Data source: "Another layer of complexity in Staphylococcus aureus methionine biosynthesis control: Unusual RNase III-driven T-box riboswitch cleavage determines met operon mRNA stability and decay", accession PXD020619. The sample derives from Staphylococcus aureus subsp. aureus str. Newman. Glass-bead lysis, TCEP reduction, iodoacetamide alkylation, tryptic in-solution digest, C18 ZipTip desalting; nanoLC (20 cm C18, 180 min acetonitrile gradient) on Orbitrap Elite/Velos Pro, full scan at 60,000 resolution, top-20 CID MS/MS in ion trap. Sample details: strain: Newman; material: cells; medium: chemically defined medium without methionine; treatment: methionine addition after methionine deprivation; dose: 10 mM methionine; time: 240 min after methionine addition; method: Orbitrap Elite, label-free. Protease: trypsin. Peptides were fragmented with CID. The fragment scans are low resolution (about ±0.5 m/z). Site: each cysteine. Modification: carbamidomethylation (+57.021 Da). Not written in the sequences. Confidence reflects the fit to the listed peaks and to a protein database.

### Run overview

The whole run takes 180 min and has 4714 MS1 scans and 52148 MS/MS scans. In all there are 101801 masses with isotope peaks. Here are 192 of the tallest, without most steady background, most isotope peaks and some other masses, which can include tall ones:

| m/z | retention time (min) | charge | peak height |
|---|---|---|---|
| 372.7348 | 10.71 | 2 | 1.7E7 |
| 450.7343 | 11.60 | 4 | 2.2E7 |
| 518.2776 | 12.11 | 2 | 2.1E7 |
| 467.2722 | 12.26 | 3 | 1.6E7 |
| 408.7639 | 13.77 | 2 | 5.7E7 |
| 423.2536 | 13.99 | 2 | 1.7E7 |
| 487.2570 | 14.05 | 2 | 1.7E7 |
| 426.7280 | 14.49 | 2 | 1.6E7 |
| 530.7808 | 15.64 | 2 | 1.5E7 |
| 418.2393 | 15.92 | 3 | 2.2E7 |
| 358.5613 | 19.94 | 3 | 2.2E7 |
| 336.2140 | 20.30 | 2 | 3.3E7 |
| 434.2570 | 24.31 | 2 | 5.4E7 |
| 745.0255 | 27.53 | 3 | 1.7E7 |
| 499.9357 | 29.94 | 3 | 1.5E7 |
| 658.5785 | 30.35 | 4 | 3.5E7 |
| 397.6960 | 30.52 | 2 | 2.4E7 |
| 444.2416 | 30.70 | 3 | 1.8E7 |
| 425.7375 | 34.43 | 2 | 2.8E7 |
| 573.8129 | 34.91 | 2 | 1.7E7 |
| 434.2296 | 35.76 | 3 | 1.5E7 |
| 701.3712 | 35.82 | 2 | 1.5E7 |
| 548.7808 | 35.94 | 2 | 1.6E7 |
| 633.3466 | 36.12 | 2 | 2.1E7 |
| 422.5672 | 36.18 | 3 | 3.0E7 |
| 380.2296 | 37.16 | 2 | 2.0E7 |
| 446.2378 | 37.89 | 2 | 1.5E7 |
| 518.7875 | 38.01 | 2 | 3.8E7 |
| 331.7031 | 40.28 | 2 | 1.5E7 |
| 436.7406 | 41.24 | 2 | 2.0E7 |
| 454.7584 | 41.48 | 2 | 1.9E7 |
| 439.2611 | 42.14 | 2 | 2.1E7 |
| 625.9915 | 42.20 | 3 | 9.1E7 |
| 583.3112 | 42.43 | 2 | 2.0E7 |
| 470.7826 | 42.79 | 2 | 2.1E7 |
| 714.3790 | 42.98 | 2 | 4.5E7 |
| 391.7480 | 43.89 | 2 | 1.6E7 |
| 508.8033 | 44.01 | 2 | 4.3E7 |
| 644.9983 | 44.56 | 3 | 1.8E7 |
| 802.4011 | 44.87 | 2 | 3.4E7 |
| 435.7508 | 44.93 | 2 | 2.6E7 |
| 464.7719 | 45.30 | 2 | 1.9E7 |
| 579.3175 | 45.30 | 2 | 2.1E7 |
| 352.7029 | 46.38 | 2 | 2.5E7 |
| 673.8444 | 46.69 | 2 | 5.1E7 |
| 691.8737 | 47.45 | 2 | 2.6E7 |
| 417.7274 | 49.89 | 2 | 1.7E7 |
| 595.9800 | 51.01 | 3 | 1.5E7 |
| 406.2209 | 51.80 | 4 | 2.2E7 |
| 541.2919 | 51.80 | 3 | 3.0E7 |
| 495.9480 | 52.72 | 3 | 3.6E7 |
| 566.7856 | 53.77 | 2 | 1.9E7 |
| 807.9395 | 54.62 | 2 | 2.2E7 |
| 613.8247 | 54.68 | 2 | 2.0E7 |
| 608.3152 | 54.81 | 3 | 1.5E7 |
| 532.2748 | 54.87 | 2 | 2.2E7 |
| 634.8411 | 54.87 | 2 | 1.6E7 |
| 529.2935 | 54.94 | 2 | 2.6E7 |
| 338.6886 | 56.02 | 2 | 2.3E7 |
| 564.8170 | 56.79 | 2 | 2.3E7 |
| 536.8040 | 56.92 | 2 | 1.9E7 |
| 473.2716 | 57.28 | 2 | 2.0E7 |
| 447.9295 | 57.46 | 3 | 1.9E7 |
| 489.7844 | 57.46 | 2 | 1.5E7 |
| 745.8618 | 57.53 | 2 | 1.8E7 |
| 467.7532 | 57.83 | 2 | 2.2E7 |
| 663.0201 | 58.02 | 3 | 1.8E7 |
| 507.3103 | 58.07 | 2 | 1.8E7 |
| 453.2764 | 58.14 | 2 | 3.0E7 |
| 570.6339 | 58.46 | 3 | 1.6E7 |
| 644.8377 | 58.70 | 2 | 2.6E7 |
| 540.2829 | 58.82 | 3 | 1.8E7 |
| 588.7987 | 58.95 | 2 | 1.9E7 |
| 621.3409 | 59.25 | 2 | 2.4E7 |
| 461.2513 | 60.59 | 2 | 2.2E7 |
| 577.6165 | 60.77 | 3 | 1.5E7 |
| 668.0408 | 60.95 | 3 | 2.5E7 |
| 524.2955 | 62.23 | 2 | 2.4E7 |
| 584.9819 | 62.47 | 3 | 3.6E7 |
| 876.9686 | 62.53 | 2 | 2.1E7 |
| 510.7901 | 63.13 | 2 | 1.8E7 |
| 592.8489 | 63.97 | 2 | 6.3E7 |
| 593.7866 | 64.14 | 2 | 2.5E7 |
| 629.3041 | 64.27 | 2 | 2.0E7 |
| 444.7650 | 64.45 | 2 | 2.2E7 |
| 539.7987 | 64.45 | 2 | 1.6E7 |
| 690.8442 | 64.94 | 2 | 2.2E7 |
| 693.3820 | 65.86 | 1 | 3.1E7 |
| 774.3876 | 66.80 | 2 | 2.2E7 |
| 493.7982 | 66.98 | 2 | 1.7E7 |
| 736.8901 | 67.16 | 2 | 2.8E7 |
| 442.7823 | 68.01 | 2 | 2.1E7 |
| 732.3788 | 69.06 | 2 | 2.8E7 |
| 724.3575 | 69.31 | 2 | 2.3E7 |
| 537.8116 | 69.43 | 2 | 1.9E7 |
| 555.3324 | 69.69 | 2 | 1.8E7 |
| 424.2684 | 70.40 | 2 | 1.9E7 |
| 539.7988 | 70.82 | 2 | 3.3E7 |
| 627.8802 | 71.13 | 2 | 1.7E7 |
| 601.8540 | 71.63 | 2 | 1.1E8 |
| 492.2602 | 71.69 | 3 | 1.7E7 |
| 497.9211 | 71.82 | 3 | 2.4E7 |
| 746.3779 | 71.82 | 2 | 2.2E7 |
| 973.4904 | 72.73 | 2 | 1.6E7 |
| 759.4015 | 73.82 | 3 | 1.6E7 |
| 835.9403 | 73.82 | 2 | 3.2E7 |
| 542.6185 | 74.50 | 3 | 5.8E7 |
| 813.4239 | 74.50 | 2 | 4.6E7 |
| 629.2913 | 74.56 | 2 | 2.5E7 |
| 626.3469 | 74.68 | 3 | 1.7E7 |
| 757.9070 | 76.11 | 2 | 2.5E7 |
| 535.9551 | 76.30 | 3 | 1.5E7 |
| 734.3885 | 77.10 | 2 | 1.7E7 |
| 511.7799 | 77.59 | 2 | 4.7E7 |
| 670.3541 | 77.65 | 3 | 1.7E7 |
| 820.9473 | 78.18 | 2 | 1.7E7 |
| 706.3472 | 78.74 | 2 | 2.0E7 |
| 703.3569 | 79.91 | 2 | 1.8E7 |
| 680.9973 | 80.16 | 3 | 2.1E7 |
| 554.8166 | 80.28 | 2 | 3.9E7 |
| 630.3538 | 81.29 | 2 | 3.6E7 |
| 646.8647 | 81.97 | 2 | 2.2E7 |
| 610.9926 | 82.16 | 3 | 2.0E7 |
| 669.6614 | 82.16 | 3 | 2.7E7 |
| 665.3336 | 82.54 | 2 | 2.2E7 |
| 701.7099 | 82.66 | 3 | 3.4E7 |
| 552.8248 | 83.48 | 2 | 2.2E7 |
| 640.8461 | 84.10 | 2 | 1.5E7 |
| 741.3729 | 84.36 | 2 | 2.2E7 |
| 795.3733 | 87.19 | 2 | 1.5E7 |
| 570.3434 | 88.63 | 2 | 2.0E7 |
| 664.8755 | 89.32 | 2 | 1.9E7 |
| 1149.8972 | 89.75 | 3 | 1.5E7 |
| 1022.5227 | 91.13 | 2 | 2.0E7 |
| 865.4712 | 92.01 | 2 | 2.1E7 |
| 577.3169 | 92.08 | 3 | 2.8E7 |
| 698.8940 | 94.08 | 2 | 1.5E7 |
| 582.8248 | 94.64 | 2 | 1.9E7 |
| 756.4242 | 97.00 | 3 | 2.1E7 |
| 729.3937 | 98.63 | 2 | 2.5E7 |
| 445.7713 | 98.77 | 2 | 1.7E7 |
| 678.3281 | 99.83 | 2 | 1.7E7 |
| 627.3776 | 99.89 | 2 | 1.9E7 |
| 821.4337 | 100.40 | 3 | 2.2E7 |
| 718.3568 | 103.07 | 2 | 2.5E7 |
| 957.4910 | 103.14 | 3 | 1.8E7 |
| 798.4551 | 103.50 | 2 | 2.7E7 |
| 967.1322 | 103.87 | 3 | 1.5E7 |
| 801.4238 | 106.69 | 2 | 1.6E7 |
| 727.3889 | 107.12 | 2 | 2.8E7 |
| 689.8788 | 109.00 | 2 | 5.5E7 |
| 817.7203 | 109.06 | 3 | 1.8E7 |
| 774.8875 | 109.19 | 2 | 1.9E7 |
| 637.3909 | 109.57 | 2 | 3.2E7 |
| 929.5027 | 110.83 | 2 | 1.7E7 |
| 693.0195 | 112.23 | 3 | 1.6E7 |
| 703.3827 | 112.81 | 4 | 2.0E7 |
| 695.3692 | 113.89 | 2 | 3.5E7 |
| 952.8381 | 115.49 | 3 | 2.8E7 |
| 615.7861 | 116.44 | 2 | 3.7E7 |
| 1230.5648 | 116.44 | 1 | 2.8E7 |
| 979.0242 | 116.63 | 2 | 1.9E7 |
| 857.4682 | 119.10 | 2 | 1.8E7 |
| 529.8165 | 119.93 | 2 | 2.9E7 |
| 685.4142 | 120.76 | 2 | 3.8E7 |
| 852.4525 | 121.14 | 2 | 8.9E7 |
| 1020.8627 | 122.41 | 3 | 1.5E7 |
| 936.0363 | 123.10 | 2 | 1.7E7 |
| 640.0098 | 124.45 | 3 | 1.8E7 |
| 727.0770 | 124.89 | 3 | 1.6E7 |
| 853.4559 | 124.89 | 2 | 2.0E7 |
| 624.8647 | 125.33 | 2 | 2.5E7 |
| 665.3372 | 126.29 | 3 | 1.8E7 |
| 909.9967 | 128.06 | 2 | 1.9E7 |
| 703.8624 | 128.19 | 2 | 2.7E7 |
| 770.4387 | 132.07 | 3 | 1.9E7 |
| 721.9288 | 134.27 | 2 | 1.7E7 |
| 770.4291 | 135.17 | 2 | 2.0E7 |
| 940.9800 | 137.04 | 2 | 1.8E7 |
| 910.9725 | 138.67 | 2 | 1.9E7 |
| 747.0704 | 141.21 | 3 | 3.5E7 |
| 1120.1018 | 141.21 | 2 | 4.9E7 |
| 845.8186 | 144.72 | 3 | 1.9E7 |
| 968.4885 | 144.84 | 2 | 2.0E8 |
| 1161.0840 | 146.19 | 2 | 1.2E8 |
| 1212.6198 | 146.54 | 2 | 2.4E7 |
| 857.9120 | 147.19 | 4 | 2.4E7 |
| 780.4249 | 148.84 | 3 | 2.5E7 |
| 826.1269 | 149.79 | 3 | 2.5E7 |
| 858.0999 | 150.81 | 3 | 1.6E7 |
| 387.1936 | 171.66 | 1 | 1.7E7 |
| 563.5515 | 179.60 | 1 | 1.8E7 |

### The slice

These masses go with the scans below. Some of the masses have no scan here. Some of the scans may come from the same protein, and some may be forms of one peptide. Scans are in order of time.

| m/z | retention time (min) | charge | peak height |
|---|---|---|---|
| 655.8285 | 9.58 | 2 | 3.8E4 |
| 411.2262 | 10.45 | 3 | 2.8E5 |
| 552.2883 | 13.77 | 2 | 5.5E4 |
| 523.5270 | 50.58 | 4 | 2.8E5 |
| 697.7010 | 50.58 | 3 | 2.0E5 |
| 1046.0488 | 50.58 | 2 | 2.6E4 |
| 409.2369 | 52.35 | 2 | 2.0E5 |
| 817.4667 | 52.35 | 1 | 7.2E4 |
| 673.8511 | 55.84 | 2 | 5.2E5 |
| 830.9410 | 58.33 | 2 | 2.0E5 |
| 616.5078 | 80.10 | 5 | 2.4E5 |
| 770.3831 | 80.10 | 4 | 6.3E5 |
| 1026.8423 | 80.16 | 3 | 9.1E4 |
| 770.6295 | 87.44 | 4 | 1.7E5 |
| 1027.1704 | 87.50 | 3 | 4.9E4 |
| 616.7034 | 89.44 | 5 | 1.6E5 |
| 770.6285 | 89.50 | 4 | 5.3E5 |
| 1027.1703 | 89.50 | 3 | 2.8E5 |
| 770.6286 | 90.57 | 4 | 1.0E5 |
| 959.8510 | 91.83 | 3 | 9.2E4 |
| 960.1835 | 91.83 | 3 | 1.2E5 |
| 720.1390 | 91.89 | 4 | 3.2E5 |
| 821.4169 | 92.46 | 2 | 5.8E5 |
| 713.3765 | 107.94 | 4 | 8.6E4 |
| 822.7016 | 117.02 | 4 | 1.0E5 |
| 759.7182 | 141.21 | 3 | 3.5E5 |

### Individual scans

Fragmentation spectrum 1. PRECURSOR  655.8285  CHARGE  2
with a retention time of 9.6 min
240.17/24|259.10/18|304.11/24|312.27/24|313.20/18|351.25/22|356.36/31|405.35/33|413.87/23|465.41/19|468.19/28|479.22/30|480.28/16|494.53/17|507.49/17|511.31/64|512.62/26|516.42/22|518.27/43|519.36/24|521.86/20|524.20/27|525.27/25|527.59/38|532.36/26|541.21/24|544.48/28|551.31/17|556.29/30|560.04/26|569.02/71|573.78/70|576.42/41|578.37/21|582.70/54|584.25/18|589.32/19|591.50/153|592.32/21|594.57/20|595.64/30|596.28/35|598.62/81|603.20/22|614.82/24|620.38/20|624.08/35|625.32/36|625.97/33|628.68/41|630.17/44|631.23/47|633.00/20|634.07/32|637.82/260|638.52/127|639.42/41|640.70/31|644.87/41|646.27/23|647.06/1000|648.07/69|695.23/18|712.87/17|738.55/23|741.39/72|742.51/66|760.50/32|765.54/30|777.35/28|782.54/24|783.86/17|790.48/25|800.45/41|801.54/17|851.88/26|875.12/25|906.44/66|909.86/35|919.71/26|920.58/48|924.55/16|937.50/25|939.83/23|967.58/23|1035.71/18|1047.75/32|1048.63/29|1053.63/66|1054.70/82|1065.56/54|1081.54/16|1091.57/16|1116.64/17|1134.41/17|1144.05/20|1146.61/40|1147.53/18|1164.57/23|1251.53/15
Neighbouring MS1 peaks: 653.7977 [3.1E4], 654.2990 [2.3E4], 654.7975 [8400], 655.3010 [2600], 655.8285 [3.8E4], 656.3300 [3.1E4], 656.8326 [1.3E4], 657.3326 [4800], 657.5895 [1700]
Explained peaks:
y4: 511.31
y6 +EH: 777.35
y7 +E: 906.44
y8 +F: 1053.63
y9^2 +K: 591.50
b3 +EKF: 405.35
b6 +EEH: 800.45
b7 +H: 937.50
b8 +Q: 1065.56
y3-H2O: 356.36
b2-H2O: 240.17
b5-NH3: 646.27
b9-H2O: 1146.61
precursor-H2O^2: 647.06
b6 iso1: 801.54
Leading candidate: EKFEEHHQVK
Match confidence: very strong

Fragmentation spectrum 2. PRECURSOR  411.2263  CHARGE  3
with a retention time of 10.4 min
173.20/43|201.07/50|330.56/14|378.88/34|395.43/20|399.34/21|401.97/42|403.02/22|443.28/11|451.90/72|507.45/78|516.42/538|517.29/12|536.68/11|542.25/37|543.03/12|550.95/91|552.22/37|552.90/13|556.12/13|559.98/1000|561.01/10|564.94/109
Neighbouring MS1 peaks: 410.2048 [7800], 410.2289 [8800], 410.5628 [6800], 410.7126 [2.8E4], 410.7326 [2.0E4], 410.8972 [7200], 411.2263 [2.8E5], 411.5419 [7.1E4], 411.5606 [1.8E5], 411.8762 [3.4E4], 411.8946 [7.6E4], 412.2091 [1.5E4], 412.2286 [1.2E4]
Explained peaks:
y7^2: 451.90
y8^2 +E: 516.42
y9^2 +S: 559.98
b2 +IS: 201.07
y8-H2O^2: 507.45
y9-H2O^2: 550.95
a2: 173.20
Leading candidate: ISELENDKRK
Match confidence: very strong

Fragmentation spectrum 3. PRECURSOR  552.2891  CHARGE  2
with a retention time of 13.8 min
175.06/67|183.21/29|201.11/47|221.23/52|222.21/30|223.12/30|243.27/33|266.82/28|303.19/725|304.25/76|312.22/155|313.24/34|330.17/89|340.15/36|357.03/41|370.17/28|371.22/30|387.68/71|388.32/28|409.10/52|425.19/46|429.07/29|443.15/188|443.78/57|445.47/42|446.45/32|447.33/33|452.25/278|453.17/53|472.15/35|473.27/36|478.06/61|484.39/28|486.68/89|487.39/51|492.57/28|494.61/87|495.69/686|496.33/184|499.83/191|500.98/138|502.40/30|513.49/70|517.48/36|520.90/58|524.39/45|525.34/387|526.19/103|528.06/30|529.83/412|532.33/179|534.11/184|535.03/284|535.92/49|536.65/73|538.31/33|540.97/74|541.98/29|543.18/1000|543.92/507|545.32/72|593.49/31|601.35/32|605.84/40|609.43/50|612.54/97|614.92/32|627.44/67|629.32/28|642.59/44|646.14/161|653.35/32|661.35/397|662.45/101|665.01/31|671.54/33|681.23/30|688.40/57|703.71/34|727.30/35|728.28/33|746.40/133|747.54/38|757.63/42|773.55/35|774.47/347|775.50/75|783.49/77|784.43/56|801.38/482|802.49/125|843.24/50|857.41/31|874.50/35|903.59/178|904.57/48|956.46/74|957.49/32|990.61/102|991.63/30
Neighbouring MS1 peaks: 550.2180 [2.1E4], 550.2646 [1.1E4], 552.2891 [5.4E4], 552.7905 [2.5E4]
Relative to scan 2, the neutral mass is about 128.09 Da lighter. Shared peaks include that scan's b2. Shifted by that mass, divided by the ion's charge: scan 2's y8^2 to 452.25 (y7^2 here), y9^2 to 495.69 (y8^2 here).
Explained peaks:
y1 +R: 175.06
y2 +K: 303.19
y4 +ND: 532.33
y5 +E: 661.35
y6 +L: 774.47
y7 +E: 903.59
y7^2: 452.25
y8 +S: 990.61
y8^2: 495.69
b2 +IS: 201.11
b3 +E: 330.17
b7: 801.38
b2-H2O: 183.21
b3-H2O: 312.22
precursor-H2O^2: 543.18
y5 iso1: 662.45
y6 iso1: 775.50
b7 iso1: 802.49
y7 iso1: 904.57
y8 iso1: 991.63
Leading candidate: ISELENDKR
Match confidence: very strong

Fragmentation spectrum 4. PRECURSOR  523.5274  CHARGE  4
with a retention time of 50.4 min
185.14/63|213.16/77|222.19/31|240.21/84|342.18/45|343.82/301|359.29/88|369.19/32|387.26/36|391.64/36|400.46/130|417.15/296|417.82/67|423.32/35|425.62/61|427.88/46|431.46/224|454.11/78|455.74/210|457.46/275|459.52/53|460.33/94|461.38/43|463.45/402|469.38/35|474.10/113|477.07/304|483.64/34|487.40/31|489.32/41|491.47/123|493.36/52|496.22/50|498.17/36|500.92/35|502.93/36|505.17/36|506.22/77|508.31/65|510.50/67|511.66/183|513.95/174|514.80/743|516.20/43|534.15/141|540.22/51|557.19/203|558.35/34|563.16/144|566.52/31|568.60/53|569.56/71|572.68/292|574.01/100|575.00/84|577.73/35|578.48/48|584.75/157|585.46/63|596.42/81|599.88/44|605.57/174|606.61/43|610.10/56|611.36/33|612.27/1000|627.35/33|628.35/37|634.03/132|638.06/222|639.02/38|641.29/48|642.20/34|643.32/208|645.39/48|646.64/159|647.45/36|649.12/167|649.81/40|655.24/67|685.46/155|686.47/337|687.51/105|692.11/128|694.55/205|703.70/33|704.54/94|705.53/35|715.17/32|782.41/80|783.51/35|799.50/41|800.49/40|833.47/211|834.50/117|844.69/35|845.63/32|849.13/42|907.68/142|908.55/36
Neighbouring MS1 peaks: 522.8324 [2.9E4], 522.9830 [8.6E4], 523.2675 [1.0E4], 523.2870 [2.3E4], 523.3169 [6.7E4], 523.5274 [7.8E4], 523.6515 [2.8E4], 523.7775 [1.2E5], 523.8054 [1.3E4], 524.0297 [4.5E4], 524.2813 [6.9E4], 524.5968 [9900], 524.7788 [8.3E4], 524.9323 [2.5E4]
Explained peaks:
y3 +VLK: 359.29
y4 +D: 474.10
y6 +PD: 686.47
y6^2: 343.82
y7 +L: 799.50
y9^2 +VK: 513.95
y12^3 +HHQ: 477.07
y14^3 +EE: 563.16
y15^3 +F: 612.27
b4: 534.15
b2-H2O: 240.21
b9-H2O^2: 574.01
b11-H2O^2: 694.55
b15-H2O^2: 907.68
y11^2 or b10^2: 646.64
y6 iso1: 687.51
Leading candidate: EKFEEHHQVKLPDDVLK
Match confidence: very strong

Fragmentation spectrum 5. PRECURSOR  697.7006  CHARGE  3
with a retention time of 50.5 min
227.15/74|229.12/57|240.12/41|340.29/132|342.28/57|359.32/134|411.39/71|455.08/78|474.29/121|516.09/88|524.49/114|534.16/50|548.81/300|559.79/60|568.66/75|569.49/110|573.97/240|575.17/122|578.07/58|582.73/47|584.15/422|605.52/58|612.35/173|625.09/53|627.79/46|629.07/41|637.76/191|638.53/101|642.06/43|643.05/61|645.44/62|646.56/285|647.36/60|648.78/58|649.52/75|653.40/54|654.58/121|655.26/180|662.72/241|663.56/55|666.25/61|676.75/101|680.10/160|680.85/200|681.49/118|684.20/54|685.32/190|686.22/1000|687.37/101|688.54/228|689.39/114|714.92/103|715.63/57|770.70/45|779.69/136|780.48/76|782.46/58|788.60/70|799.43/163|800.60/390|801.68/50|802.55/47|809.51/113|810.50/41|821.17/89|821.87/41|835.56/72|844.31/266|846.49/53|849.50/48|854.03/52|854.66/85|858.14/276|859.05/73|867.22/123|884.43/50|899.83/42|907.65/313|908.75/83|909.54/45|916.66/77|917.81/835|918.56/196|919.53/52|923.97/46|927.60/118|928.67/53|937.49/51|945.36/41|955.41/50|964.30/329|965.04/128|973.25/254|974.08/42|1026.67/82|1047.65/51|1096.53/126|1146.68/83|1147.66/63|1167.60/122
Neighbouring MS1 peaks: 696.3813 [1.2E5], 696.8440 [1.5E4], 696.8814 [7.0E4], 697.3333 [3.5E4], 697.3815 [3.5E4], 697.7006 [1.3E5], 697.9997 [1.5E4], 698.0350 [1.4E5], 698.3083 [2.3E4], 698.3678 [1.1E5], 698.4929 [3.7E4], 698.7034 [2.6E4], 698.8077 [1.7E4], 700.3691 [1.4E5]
Same neutral mass as scan 4, at another charge and at about the same time. Recurring here: that scan's y3, y4, y6 and y7.
Explained peaks:
y3 +VLK: 359.32
y4 +D: 474.29
y6 +PD: 686.22
y7 +L: 799.43
y8 +K: 927.60
y9 +V: 1026.67
y10^2 +Q: 578.07
y11^2 +H: 646.56
y12^2 +H: 714.92
y13^2 +E: 779.69
y14^2 +E: 844.31
y15^2 +F: 917.81
b7: 937.49
b13^2: 809.51
b14^2 +D: 867.22
b15^2 +V: 916.66
b16^2 +L: 973.25
b2-H2O: 240.12
b8-H2O^2: 524.49
b9-H2O^2: 573.97
b14-H2O^2: 858.14
b15-H2O^2: 907.65
b16-H2O^2: 964.30
b13-H2O^2 or b6: 800.60
y6 iso1: 687.37
y8 iso1: 928.67
Leading candidate: EKFEEHHQVKLPDDVLK
Match confidence: very strong

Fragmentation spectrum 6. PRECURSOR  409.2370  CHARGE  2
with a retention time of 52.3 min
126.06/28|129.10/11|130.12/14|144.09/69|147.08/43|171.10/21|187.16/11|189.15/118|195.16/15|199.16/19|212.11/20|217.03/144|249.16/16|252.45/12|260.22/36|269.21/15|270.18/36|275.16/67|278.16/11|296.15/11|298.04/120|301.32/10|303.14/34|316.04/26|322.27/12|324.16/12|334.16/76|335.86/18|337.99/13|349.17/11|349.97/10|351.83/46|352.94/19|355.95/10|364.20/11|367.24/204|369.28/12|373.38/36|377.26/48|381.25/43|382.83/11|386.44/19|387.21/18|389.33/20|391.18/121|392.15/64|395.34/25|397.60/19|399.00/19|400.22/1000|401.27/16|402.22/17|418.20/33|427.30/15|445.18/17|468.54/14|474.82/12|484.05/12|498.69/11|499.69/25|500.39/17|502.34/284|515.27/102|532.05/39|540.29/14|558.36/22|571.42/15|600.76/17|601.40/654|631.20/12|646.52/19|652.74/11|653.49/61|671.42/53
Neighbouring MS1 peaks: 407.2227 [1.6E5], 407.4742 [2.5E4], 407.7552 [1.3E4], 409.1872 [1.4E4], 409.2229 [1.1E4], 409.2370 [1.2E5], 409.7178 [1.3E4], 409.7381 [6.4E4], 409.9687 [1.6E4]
Explained peaks:
y1 +K: 147.08
y2 +L: 260.22
y3 +I: 373.38
y4 +E: 502.34
y5 +V: 601.40
y6^2 +T: 351.83
b2 +DT: 217.03
b3 +V: 316.04
b5 +EI: 558.36
b6 +L: 671.42
b3-H2O: 298.04
b6-H2O: 653.49
a2: 189.15
precursor-H2O^2: 400.22
Leading candidate: DTVEILK
Match confidence: very strong

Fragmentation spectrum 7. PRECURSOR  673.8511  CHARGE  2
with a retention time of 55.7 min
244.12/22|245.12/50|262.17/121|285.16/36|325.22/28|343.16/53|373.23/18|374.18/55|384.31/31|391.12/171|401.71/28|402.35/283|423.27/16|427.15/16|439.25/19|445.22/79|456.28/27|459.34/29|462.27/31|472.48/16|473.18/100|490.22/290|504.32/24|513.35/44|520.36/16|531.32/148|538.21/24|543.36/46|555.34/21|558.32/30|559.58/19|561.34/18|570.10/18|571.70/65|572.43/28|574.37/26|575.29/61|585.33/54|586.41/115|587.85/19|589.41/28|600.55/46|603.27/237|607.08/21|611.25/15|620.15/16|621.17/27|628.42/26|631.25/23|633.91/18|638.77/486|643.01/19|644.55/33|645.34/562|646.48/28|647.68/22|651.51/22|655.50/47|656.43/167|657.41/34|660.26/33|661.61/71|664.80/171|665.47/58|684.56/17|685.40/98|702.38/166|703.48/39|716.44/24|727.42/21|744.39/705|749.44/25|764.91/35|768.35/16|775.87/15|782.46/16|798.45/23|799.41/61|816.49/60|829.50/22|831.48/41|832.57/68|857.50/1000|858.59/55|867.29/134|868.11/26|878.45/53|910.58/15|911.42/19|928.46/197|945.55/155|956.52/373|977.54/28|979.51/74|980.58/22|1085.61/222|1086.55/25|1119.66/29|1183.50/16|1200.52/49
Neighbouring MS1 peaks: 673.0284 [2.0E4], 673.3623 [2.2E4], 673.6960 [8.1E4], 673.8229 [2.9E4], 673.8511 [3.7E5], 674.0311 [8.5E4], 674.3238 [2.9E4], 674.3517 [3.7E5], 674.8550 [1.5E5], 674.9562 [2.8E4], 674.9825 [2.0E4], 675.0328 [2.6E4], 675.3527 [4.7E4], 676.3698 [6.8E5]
Explained peaks:
y4: 402.35
y5 +E: 531.32
y6 +N: 645.34
y7 +V: 744.39
y8 +L: 857.50
y9 +V: 956.52
y10 +E: 1085.61
y10^2: 543.36
b2 +FN: 262.17
b3 +E: 391.12
b4 +V: 490.22
b5 +L: 603.27
b6 +V: 702.38
b7 +N: 816.49
b8 +E: 945.55
b11 +PSA: 1200.52
y4-H2O: 384.31
y5-H2O: 513.35
y7-NH3: 727.42
b2-H2O: 244.12
b2-NH3: 245.12
b3-NH3: 374.18
b4-NH3: 473.18
b5-H2O: 585.33
b5-NH3: 586.41
b6-NH3: 685.40
b7-H2O: 798.45
b7-NH3: 799.41
b8-NH3: 928.46
a4: 462.27
a5: 575.29
precursor-H2O^2: 664.80
y6 iso1: 646.48
b6 iso1: 703.48
y8 iso1: 858.59
y10 iso1: 1086.55
Leading candidate: FNEVLVNEPSAK
Match confidence: very strong

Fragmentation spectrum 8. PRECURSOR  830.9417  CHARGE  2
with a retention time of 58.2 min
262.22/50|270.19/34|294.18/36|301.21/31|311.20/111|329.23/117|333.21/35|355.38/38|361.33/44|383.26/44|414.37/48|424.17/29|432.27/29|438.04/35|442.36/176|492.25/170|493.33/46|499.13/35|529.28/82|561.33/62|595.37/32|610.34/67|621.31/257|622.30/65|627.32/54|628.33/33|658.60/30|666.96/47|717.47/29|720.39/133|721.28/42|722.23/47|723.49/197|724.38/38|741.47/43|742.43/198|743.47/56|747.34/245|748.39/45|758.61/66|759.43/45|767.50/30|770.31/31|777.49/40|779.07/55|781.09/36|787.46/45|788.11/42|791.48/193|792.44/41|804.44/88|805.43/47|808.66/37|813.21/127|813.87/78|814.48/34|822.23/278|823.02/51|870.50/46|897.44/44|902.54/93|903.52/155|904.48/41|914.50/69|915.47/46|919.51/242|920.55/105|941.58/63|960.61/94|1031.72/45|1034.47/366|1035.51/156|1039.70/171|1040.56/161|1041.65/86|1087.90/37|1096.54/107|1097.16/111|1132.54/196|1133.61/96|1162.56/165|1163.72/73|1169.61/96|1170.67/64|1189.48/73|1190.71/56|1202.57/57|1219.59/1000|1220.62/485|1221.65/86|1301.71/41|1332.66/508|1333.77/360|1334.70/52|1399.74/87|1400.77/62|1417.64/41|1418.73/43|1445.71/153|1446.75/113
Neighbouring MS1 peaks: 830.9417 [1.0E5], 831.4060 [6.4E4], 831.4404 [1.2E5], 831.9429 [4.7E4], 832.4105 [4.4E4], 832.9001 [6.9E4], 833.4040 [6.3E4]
Explained peaks:
y2 +SR: 262.22
y3 +V: 361.33
y4 +M: 492.25
y5 +E: 621.31
y6 +V: 720.39
y7 +A: 791.48
y8 +Q: 919.51
y9 +D: 1034.47
y10 +Q: 1162.56
y11 +G: 1219.59
y12 +I: 1332.66
y13 +I: 1445.71
y13^2: 723.49
y14^2 +K: 787.46
b3 +SKI: 329.23
b4 +I: 442.36
b6 +GQ: 627.32
b7 +D: 742.43
b8 +Q: 870.50
b9 +A: 941.58
b11 +VE: 1169.61
b13 +MV: 1399.74
y8-NH3: 902.54
y11-NH3: 1202.57
b3-H2O: 311.20
a3: 301.21
a4: 414.37
precursor-H2O^2: 822.23
y4 iso1: 493.33
y5 iso1: 622.30
y6 iso1: 721.28
b7 iso1: 743.47
y7 iso1: 792.44
y8 iso1: 920.55
y9 iso1: 1035.51
y10 iso1: 1163.72
b11 iso1: 1170.67
y11 iso1: 1220.62
y12 iso1: 1333.77
b13 iso1: 1400.77
y13 iso1: 1446.75
Leading candidate: SKIIGQDQAVEMVSR
Match confidence: very strong

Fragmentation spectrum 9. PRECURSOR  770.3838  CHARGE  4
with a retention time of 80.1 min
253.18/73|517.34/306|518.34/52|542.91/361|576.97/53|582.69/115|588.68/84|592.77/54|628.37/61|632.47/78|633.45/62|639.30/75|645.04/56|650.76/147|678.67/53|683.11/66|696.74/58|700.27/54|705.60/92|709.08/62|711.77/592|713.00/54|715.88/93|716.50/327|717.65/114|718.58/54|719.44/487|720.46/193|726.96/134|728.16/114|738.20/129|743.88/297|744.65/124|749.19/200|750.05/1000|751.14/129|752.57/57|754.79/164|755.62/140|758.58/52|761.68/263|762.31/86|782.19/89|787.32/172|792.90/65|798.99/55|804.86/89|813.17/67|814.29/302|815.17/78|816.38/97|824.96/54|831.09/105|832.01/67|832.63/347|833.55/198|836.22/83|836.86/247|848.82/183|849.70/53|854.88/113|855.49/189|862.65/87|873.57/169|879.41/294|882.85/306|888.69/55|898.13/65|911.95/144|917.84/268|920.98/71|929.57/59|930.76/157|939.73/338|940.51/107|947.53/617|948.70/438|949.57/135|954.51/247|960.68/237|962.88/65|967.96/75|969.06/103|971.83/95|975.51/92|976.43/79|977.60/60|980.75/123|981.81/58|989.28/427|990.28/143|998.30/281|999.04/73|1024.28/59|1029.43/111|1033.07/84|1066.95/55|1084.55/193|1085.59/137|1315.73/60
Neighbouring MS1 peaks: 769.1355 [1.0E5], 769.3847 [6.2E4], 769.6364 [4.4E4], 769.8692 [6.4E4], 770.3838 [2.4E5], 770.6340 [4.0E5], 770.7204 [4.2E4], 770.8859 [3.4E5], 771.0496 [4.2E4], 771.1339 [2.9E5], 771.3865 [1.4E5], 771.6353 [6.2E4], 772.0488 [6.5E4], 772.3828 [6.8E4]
Explained peaks:
y4: 517.34
y5 +D: 632.47
y6 +S: 719.44
y7 +I: 832.63
y8 +D: 947.53
y9 +H: 1084.55
y15^2: 814.29
y16^2 +H: 882.85
y18^2 +GE: 975.51
y24^3: 879.41
b12: 1315.73
b13^2 +H: 726.96
b16^2 +TAV: 862.65
b17^2 +A: 898.13
y8-H2O: 929.57
b18-H2O^2: 939.73
b20^3 or y20-H2O^3: 711.77
y4 iso1: 518.34
y6 iso1: 720.46
y7 iso1: 833.55
y9 iso1: 1085.59
Leading candidate: SLQDKLENSNGEHTAVATVHDISDTIQR
Match confidence: very strong

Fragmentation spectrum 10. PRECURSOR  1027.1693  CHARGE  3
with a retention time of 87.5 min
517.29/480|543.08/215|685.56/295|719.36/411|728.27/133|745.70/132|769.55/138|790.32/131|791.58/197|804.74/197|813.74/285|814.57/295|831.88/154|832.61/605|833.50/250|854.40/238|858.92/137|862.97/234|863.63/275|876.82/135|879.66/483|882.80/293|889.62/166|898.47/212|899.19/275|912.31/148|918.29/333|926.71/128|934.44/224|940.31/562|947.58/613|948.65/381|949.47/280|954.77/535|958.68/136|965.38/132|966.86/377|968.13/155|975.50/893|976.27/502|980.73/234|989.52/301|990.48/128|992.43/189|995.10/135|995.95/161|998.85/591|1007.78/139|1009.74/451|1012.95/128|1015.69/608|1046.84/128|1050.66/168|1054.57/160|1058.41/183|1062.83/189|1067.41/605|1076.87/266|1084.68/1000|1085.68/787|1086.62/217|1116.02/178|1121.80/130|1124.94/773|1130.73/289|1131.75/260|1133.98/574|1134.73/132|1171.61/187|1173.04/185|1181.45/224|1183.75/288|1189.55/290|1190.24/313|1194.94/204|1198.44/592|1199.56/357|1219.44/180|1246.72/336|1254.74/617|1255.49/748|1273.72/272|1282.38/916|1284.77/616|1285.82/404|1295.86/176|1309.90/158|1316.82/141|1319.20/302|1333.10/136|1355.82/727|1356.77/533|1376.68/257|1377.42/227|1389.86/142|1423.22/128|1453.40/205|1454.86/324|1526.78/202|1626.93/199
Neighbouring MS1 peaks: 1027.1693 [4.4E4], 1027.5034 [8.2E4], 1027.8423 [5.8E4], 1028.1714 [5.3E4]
Relative to scan 9, this peptide measures about 0.98 Da heavier. Shared peaks include scan 9's y4, y6, y7, y8, y9, y16^2, y18^2 and y24^3.
Explained peaks:
y4: 517.29
y6 +SD: 719.36
y7 +I: 832.61
y8 +D: 947.58
y9 +H: 1084.68
y10 +V: 1183.75
y11 +T: 1284.77
y12 +A: 1355.82
y13 +V: 1454.86
y15 +TA: 1626.93
y16^2 +H: 882.80
y18^2 +GE: 975.50
y20^2 +SN[+0.9840]: 1076.87
y21^2 +N: 1133.98
y22^2 +E: 1198.44
y23^2 +L: 1254.74
y24^3 +K: 879.66
b6: 685.56
b9 +ENS: 1015.69
b10 +N[+0.9840]: 1130.73
b12 +GE: 1316.82
b16^2: 862.97
b17^2 +A: 898.47
b19^2 +TV: 998.85
b20^2 +H: 1067.41
b21^2 +D: 1124.94
b22^2 +I: 1181.45
b24^2 +SD: 1282.38
b27^2 +TIQ: 1453.40
y7 iso1: 833.50
y8 iso1: 948.65
y9 iso1: 1085.68
b10 iso1: 1131.75
y11 iso1: 1285.82
y12 iso1: 1356.77
Leading candidate: SLQDKLENSN[+0.9840]GEHTAVATVHDISDTIQR
Match confidence: strong

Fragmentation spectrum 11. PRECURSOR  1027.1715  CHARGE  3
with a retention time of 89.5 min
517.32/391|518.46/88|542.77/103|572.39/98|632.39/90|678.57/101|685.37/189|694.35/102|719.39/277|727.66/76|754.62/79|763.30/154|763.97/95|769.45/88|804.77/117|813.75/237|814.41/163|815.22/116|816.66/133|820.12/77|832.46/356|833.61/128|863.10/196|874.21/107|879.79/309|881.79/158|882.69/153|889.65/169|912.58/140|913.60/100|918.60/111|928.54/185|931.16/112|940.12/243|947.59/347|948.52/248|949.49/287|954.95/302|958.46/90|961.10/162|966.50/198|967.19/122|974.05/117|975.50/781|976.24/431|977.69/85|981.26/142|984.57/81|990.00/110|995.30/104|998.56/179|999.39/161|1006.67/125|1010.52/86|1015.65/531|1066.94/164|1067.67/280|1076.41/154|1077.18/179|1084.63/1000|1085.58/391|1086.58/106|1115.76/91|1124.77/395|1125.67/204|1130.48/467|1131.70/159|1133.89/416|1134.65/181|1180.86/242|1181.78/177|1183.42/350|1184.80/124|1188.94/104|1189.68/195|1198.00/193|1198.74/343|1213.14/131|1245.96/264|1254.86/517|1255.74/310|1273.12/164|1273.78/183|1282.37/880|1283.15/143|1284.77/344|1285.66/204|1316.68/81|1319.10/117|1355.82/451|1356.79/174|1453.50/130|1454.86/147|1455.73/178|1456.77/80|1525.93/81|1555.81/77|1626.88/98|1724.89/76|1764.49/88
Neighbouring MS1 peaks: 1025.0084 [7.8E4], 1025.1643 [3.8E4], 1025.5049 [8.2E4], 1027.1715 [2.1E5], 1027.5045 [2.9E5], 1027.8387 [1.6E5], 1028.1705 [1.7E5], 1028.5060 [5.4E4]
Same precursor as scan 10, but 2 min later. The peaks in common include that scan's y12, y13, y15, y18^2, y21^2, y22^2, y23^2 and y24^3.
Explained peaks:
y4: 517.32
y5 +D: 632.39
y6 +S: 719.39
y7 +I: 832.46
y8 +D: 947.59
y9 +H: 1084.63
y10 +V: 1183.42
y11 +T: 1284.77
y12 +A: 1355.82
y12^2: 678.57
y13 +V: 1454.86
y14 +A: 1525.93
y15 +T: 1626.88
y18^2 +GEH: 975.50
y21^2 +NSN[+0.9840]: 1133.89
y22^2 +E: 1198.00
y23^2 +L: 1254.86
y24^2 +K: 1319.10
y24^3: 879.79
b5: 572.39
b6 +L: 685.37
b8 +EN: 928.54
b9 +S: 1015.65
b10 +N[+0.9840]: 1130.48
b12 +GE: 1316.68
b13^2 +H: 727.66
b16 +TAV: 1724.89
b16^2: 863.10
b21^2: 1124.77
b24^2 +ISD: 1282.37
y14-H2O^2: 754.62
b17-H2O^2: 889.65
b18-H2O^2: 940.12
b21-H2O^2: 1115.76
y9^2 or b15^3: 542.77
b15^2 or y15^2: 813.75
b27^2 or b13: 1453.50
y4 iso1: 518.46
y7 iso1: 833.61
y8 iso1: 948.52
y9 iso1: 1085.58
y11 iso1: 1285.66
y12 iso1: 1356.79
Leading candidate: SLQDKLENSN[+0.9840]GEHTAVATVHDISDTIQR
Match confidence: very strong

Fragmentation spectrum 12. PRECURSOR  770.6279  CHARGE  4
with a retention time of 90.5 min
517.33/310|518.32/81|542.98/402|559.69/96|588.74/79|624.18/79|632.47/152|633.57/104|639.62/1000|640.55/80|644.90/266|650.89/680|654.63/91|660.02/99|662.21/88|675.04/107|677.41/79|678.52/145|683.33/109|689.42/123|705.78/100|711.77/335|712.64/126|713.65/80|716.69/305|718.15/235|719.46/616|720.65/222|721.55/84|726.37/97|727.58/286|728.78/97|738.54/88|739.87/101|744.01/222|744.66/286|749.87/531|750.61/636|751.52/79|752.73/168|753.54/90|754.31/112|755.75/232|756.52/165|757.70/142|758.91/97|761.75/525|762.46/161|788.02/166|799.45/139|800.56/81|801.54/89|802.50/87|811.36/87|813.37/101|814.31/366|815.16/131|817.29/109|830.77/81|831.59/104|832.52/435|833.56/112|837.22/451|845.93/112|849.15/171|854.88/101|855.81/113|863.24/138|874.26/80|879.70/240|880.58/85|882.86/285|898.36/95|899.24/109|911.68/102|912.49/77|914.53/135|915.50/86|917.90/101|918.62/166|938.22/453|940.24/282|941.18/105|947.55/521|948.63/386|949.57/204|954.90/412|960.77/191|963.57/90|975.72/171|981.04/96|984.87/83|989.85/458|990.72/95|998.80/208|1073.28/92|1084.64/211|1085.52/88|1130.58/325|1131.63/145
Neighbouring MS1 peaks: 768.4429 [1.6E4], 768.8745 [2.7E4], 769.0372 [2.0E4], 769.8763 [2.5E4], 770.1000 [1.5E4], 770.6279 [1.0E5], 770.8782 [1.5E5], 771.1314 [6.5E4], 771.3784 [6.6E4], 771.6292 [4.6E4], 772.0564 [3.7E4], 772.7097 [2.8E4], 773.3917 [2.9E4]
The same neutral mass as scan 10, at another charge, but 3 min later. The peaks in common include scan 10's b10, y4, y6, y7, y8, y9 and y18^2.
Explained peaks:
y4: 517.33
y5 +D: 632.47
y6 +S: 719.46
y7 +I: 832.52
y8 +D: 947.55
y9 +H: 1084.64
y15^2: 814.31
y16^3 +H: 588.74
y18^2 +GE: 975.72
y18^3: 650.89
b10: 1130.58
b20^3: 711.77
y4 iso1: 518.32
y6 iso1: 720.65
y7 iso1: 833.56
y8 iso1: 948.63
y9 iso1: 1085.52
b10 iso1: 1131.63
Leading candidate: SLQDKLENSN[+0.9840]GEHTAVATVHDISDTIQR
Match confidence: moderate
Alternatives: SLQDKLEN[+0.9840]SNGEHTAVATVHDISDTIQR (very weak); SLQ[+0.9840]DKLENSNGEHTAVATVHDISDTIQR (very weak)
Localization is not certain.

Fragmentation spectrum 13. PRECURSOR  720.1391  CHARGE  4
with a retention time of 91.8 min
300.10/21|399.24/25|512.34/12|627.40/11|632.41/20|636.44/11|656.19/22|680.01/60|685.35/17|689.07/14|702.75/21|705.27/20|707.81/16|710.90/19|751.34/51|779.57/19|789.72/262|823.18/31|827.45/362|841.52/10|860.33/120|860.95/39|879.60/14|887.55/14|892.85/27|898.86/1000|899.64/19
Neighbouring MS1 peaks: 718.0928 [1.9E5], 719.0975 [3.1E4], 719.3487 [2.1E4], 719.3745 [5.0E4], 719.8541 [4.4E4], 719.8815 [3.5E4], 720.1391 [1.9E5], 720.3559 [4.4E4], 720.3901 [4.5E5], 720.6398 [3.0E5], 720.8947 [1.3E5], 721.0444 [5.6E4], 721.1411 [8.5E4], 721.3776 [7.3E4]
Explained peaks:
y15^2: 823.18
y17^3 +HL: 632.41
y18^3 +A: 656.19
y22^3: 789.72
y23^3 +L: 827.45
y24^3 +V: 860.33
y25^3 +D: 898.86
b3 +AID: 300.10
b4 +V: 399.24
Leading candidate: AIDVLDITAAHLSAQSPAVDKVETEKR
Match confidence: very strong

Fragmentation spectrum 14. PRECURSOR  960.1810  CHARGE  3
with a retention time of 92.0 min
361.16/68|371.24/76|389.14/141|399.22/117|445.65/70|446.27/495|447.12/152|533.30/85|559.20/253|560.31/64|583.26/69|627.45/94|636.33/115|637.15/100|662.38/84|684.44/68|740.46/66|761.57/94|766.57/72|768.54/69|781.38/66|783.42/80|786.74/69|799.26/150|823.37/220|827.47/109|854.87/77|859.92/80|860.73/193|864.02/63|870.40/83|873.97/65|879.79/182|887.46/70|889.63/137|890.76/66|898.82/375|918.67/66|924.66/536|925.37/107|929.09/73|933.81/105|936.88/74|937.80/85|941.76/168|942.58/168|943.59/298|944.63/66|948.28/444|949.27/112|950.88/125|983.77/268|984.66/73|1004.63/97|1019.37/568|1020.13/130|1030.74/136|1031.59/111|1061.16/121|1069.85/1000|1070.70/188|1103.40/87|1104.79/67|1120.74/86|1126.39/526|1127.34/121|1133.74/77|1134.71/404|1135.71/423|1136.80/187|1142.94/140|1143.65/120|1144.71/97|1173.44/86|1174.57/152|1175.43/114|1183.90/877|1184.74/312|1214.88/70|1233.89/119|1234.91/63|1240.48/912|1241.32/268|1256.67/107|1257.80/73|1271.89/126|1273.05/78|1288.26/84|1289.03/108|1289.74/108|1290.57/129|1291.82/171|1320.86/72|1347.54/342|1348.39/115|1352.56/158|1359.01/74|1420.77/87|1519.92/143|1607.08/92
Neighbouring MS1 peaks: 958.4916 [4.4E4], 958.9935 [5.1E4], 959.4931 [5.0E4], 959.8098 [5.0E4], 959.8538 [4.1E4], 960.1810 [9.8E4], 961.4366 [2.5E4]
Explained peaks:
y4: 533.30
y5 +E: 662.38
y7 +KV: 889.63
y8 +D: 1004.63
y10 +AV: 1174.57
y11 +P: 1271.89
y11^2: 636.33
y17^2: 948.28
y19^2 +AA: 1019.37
y20^2 +T: 1069.85
y21^2 +I: 1126.39
y22^2 +D: 1183.90
y23^2 +L: 1240.48
y24^2 +V: 1290.57
y24^3: 860.73
y25^2 +D: 1347.54
y25^3: 898.82
b4: 399.22
b6 +LD: 627.45
b7 +I: 740.46
b11: 1120.74
b13 +LS: 1320.86
b25^2: 1289.03
b26^2 +K: 1352.56
b19-H2O^2: 929.09
y15^2 or b8-H2O: 823.37
y7 iso1: 890.76
y10 iso1: 1175.43
y11 iso1: 1273.05
Leading candidate: AIDVLDITAAHLSAQ[+0.9840]SPAVDKVETEKR
Match confidence: weak
Alternatives: AIDVLDITAAHLSAQSPAVDKVETEKR with an M+1 precursor (weak)
A deamidated peptide is hard to tell from a heavier isotope of the unmodified one.

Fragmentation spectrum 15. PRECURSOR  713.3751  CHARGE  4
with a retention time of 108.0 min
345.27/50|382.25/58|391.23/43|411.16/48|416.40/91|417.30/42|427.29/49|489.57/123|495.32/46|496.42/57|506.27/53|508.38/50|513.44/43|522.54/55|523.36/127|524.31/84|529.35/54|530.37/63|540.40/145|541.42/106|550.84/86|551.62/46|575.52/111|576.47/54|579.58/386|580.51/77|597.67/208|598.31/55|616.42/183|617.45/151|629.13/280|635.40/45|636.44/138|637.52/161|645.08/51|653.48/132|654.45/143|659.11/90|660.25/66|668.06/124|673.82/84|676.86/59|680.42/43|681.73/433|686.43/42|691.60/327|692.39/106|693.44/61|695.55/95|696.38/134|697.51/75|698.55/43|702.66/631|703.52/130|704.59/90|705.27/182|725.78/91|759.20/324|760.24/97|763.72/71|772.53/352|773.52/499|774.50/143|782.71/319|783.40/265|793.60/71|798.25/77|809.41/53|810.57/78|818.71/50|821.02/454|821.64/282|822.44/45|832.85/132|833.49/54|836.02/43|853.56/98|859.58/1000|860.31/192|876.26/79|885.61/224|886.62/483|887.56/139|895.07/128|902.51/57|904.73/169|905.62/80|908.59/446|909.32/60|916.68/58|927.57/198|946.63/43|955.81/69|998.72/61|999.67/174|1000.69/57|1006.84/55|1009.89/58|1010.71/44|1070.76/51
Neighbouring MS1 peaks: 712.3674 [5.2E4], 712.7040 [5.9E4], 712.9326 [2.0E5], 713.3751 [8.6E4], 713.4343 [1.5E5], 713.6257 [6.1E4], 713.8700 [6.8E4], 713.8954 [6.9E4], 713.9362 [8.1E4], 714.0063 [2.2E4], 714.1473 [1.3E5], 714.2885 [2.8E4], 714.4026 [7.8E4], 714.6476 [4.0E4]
Explained peaks:
y12^2: 579.58
y13^2 +V: 629.13
y14^2 +F: 702.66
y15^2 +L: 759.20
y16^2 +F: 832.85
y18^2 +GS: 904.73
y23^3: 782.71
y24^3 +D: 821.02
y26^3 +FD: 908.59
b4: 391.23
b5 +D: 506.27
b8 +GNR: 833.49
b13^2: 668.06
b11^2 or y11^2: 550.84
Leading candidate: AGFDDGNRPIGSFLFVGPTGVGKTELAK
Match confidence: very strong

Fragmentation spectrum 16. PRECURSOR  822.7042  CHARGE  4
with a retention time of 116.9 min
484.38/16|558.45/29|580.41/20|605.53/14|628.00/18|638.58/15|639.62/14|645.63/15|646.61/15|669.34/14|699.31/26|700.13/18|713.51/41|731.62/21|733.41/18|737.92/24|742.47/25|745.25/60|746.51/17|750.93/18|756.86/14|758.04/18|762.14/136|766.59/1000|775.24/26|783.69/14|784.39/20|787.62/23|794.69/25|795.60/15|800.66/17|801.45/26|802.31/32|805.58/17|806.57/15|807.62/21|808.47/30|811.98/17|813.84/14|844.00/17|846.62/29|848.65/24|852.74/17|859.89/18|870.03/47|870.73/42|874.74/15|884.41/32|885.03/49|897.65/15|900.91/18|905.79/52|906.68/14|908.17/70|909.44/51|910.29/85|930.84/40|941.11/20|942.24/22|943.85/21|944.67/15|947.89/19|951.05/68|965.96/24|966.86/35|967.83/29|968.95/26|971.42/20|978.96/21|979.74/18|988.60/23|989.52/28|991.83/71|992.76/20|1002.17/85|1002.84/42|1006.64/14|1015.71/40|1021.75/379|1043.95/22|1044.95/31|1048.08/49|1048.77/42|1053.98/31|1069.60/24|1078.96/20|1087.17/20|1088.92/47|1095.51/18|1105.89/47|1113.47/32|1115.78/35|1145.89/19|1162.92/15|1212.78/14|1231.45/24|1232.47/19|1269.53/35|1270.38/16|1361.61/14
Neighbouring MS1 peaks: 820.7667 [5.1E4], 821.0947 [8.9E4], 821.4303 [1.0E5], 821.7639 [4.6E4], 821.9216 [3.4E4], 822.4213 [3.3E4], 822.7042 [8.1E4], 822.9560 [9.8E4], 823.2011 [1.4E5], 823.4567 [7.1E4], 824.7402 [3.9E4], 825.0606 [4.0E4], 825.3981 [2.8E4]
Explained peaks:
y15^2: 801.45
y16^2 +H: 870.03
y18^2 +AA: 941.11
b21^2: 1087.17
b15-H2O^2: 766.59
Leading candidate: LLPDKAIDVLDITAAHLSAQSPAVDKVETEK
Match confidence: strong

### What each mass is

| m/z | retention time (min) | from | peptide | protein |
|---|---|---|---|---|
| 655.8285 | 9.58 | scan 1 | EKFEEHHQVK | clpL |
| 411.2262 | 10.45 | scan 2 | ISELENDKRK | clpL |
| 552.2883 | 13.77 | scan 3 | ISELENDKR | clpL |
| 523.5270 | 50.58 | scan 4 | EKFEEHHQVKLPDDVLK | clpL |
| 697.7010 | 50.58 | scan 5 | EKFEEHHQVKLPDDVLK | clpL |
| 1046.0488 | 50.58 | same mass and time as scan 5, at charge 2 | EKFEEHHQVKLPDDVLK | clpL |
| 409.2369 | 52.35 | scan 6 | DTVEILK | clpL |
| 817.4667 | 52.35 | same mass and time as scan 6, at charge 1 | DTVEILK | clpL |
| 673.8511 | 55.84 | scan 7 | FNEVLVNEPSAK | clpL |
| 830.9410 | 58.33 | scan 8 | SKIIGQDQAVEMVSR | clpL |
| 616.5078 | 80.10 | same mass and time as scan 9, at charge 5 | SLQDKLENSNGEHTAVATVHDISDTIQR | clpL |
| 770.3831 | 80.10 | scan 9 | SLQDKLENSNGEHTAVATVHDISDTIQR | clpL |
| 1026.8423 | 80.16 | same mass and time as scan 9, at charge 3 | SLQDKLENSNGEHTAVATVHDISDTIQR | clpL |
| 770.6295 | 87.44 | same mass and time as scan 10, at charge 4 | SLQDKLENSN[+0.9840]GEHTAVATVHDISDTIQR | clpL |
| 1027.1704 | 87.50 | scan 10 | SLQDKLENSN[+0.9840]GEHTAVATVHDISDTIQR | clpL |
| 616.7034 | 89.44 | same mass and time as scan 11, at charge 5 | SLQDKLENSN[+0.9840]GEHTAVATVHDISDTIQR | clpL |
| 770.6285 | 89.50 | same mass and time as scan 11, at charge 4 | SLQDKLENSN[+0.9840]GEHTAVATVHDISDTIQR | clpL |
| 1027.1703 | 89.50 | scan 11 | SLQDKLENSN[+0.9840]GEHTAVATVHDISDTIQR | clpL |
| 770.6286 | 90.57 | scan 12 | SLQDKLENSN[+0.9840]GEHTAVATVHDISDTIQR (site uncertain) | clpL |
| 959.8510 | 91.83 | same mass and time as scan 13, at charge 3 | AIDVLDITAAHLSAQSPAVDKVETEKR | clpL |
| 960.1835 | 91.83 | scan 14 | AIDVLDITAAHLSAQ[+0.9840]SPAVDKVETEKR (uncertain) | clpL |
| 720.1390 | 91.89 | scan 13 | AIDVLDITAAHLSAQSPAVDKVETEKR | clpL |
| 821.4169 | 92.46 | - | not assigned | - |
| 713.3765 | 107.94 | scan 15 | AGFDDGNRPIGSFLFVGPTGVGKTELAK | clpL |
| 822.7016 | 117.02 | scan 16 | LLPDKAIDVLDITAAHLSAQSPAVDKVETEK | clpL |
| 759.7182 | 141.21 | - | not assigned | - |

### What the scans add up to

- Scans 1, 2, 3, 4, 5, 6, 7, 8, 9, 10, 11, 12, 13, 14, 15 and 16: 11 peptides of ATP-dependent Clp protease ATP-binding subunit ClpL (clpL, Q99R88). These scans cover residues 255-273, 277-293, 307-348, 367-394, 420-434 and 441-468 of its 701 residues.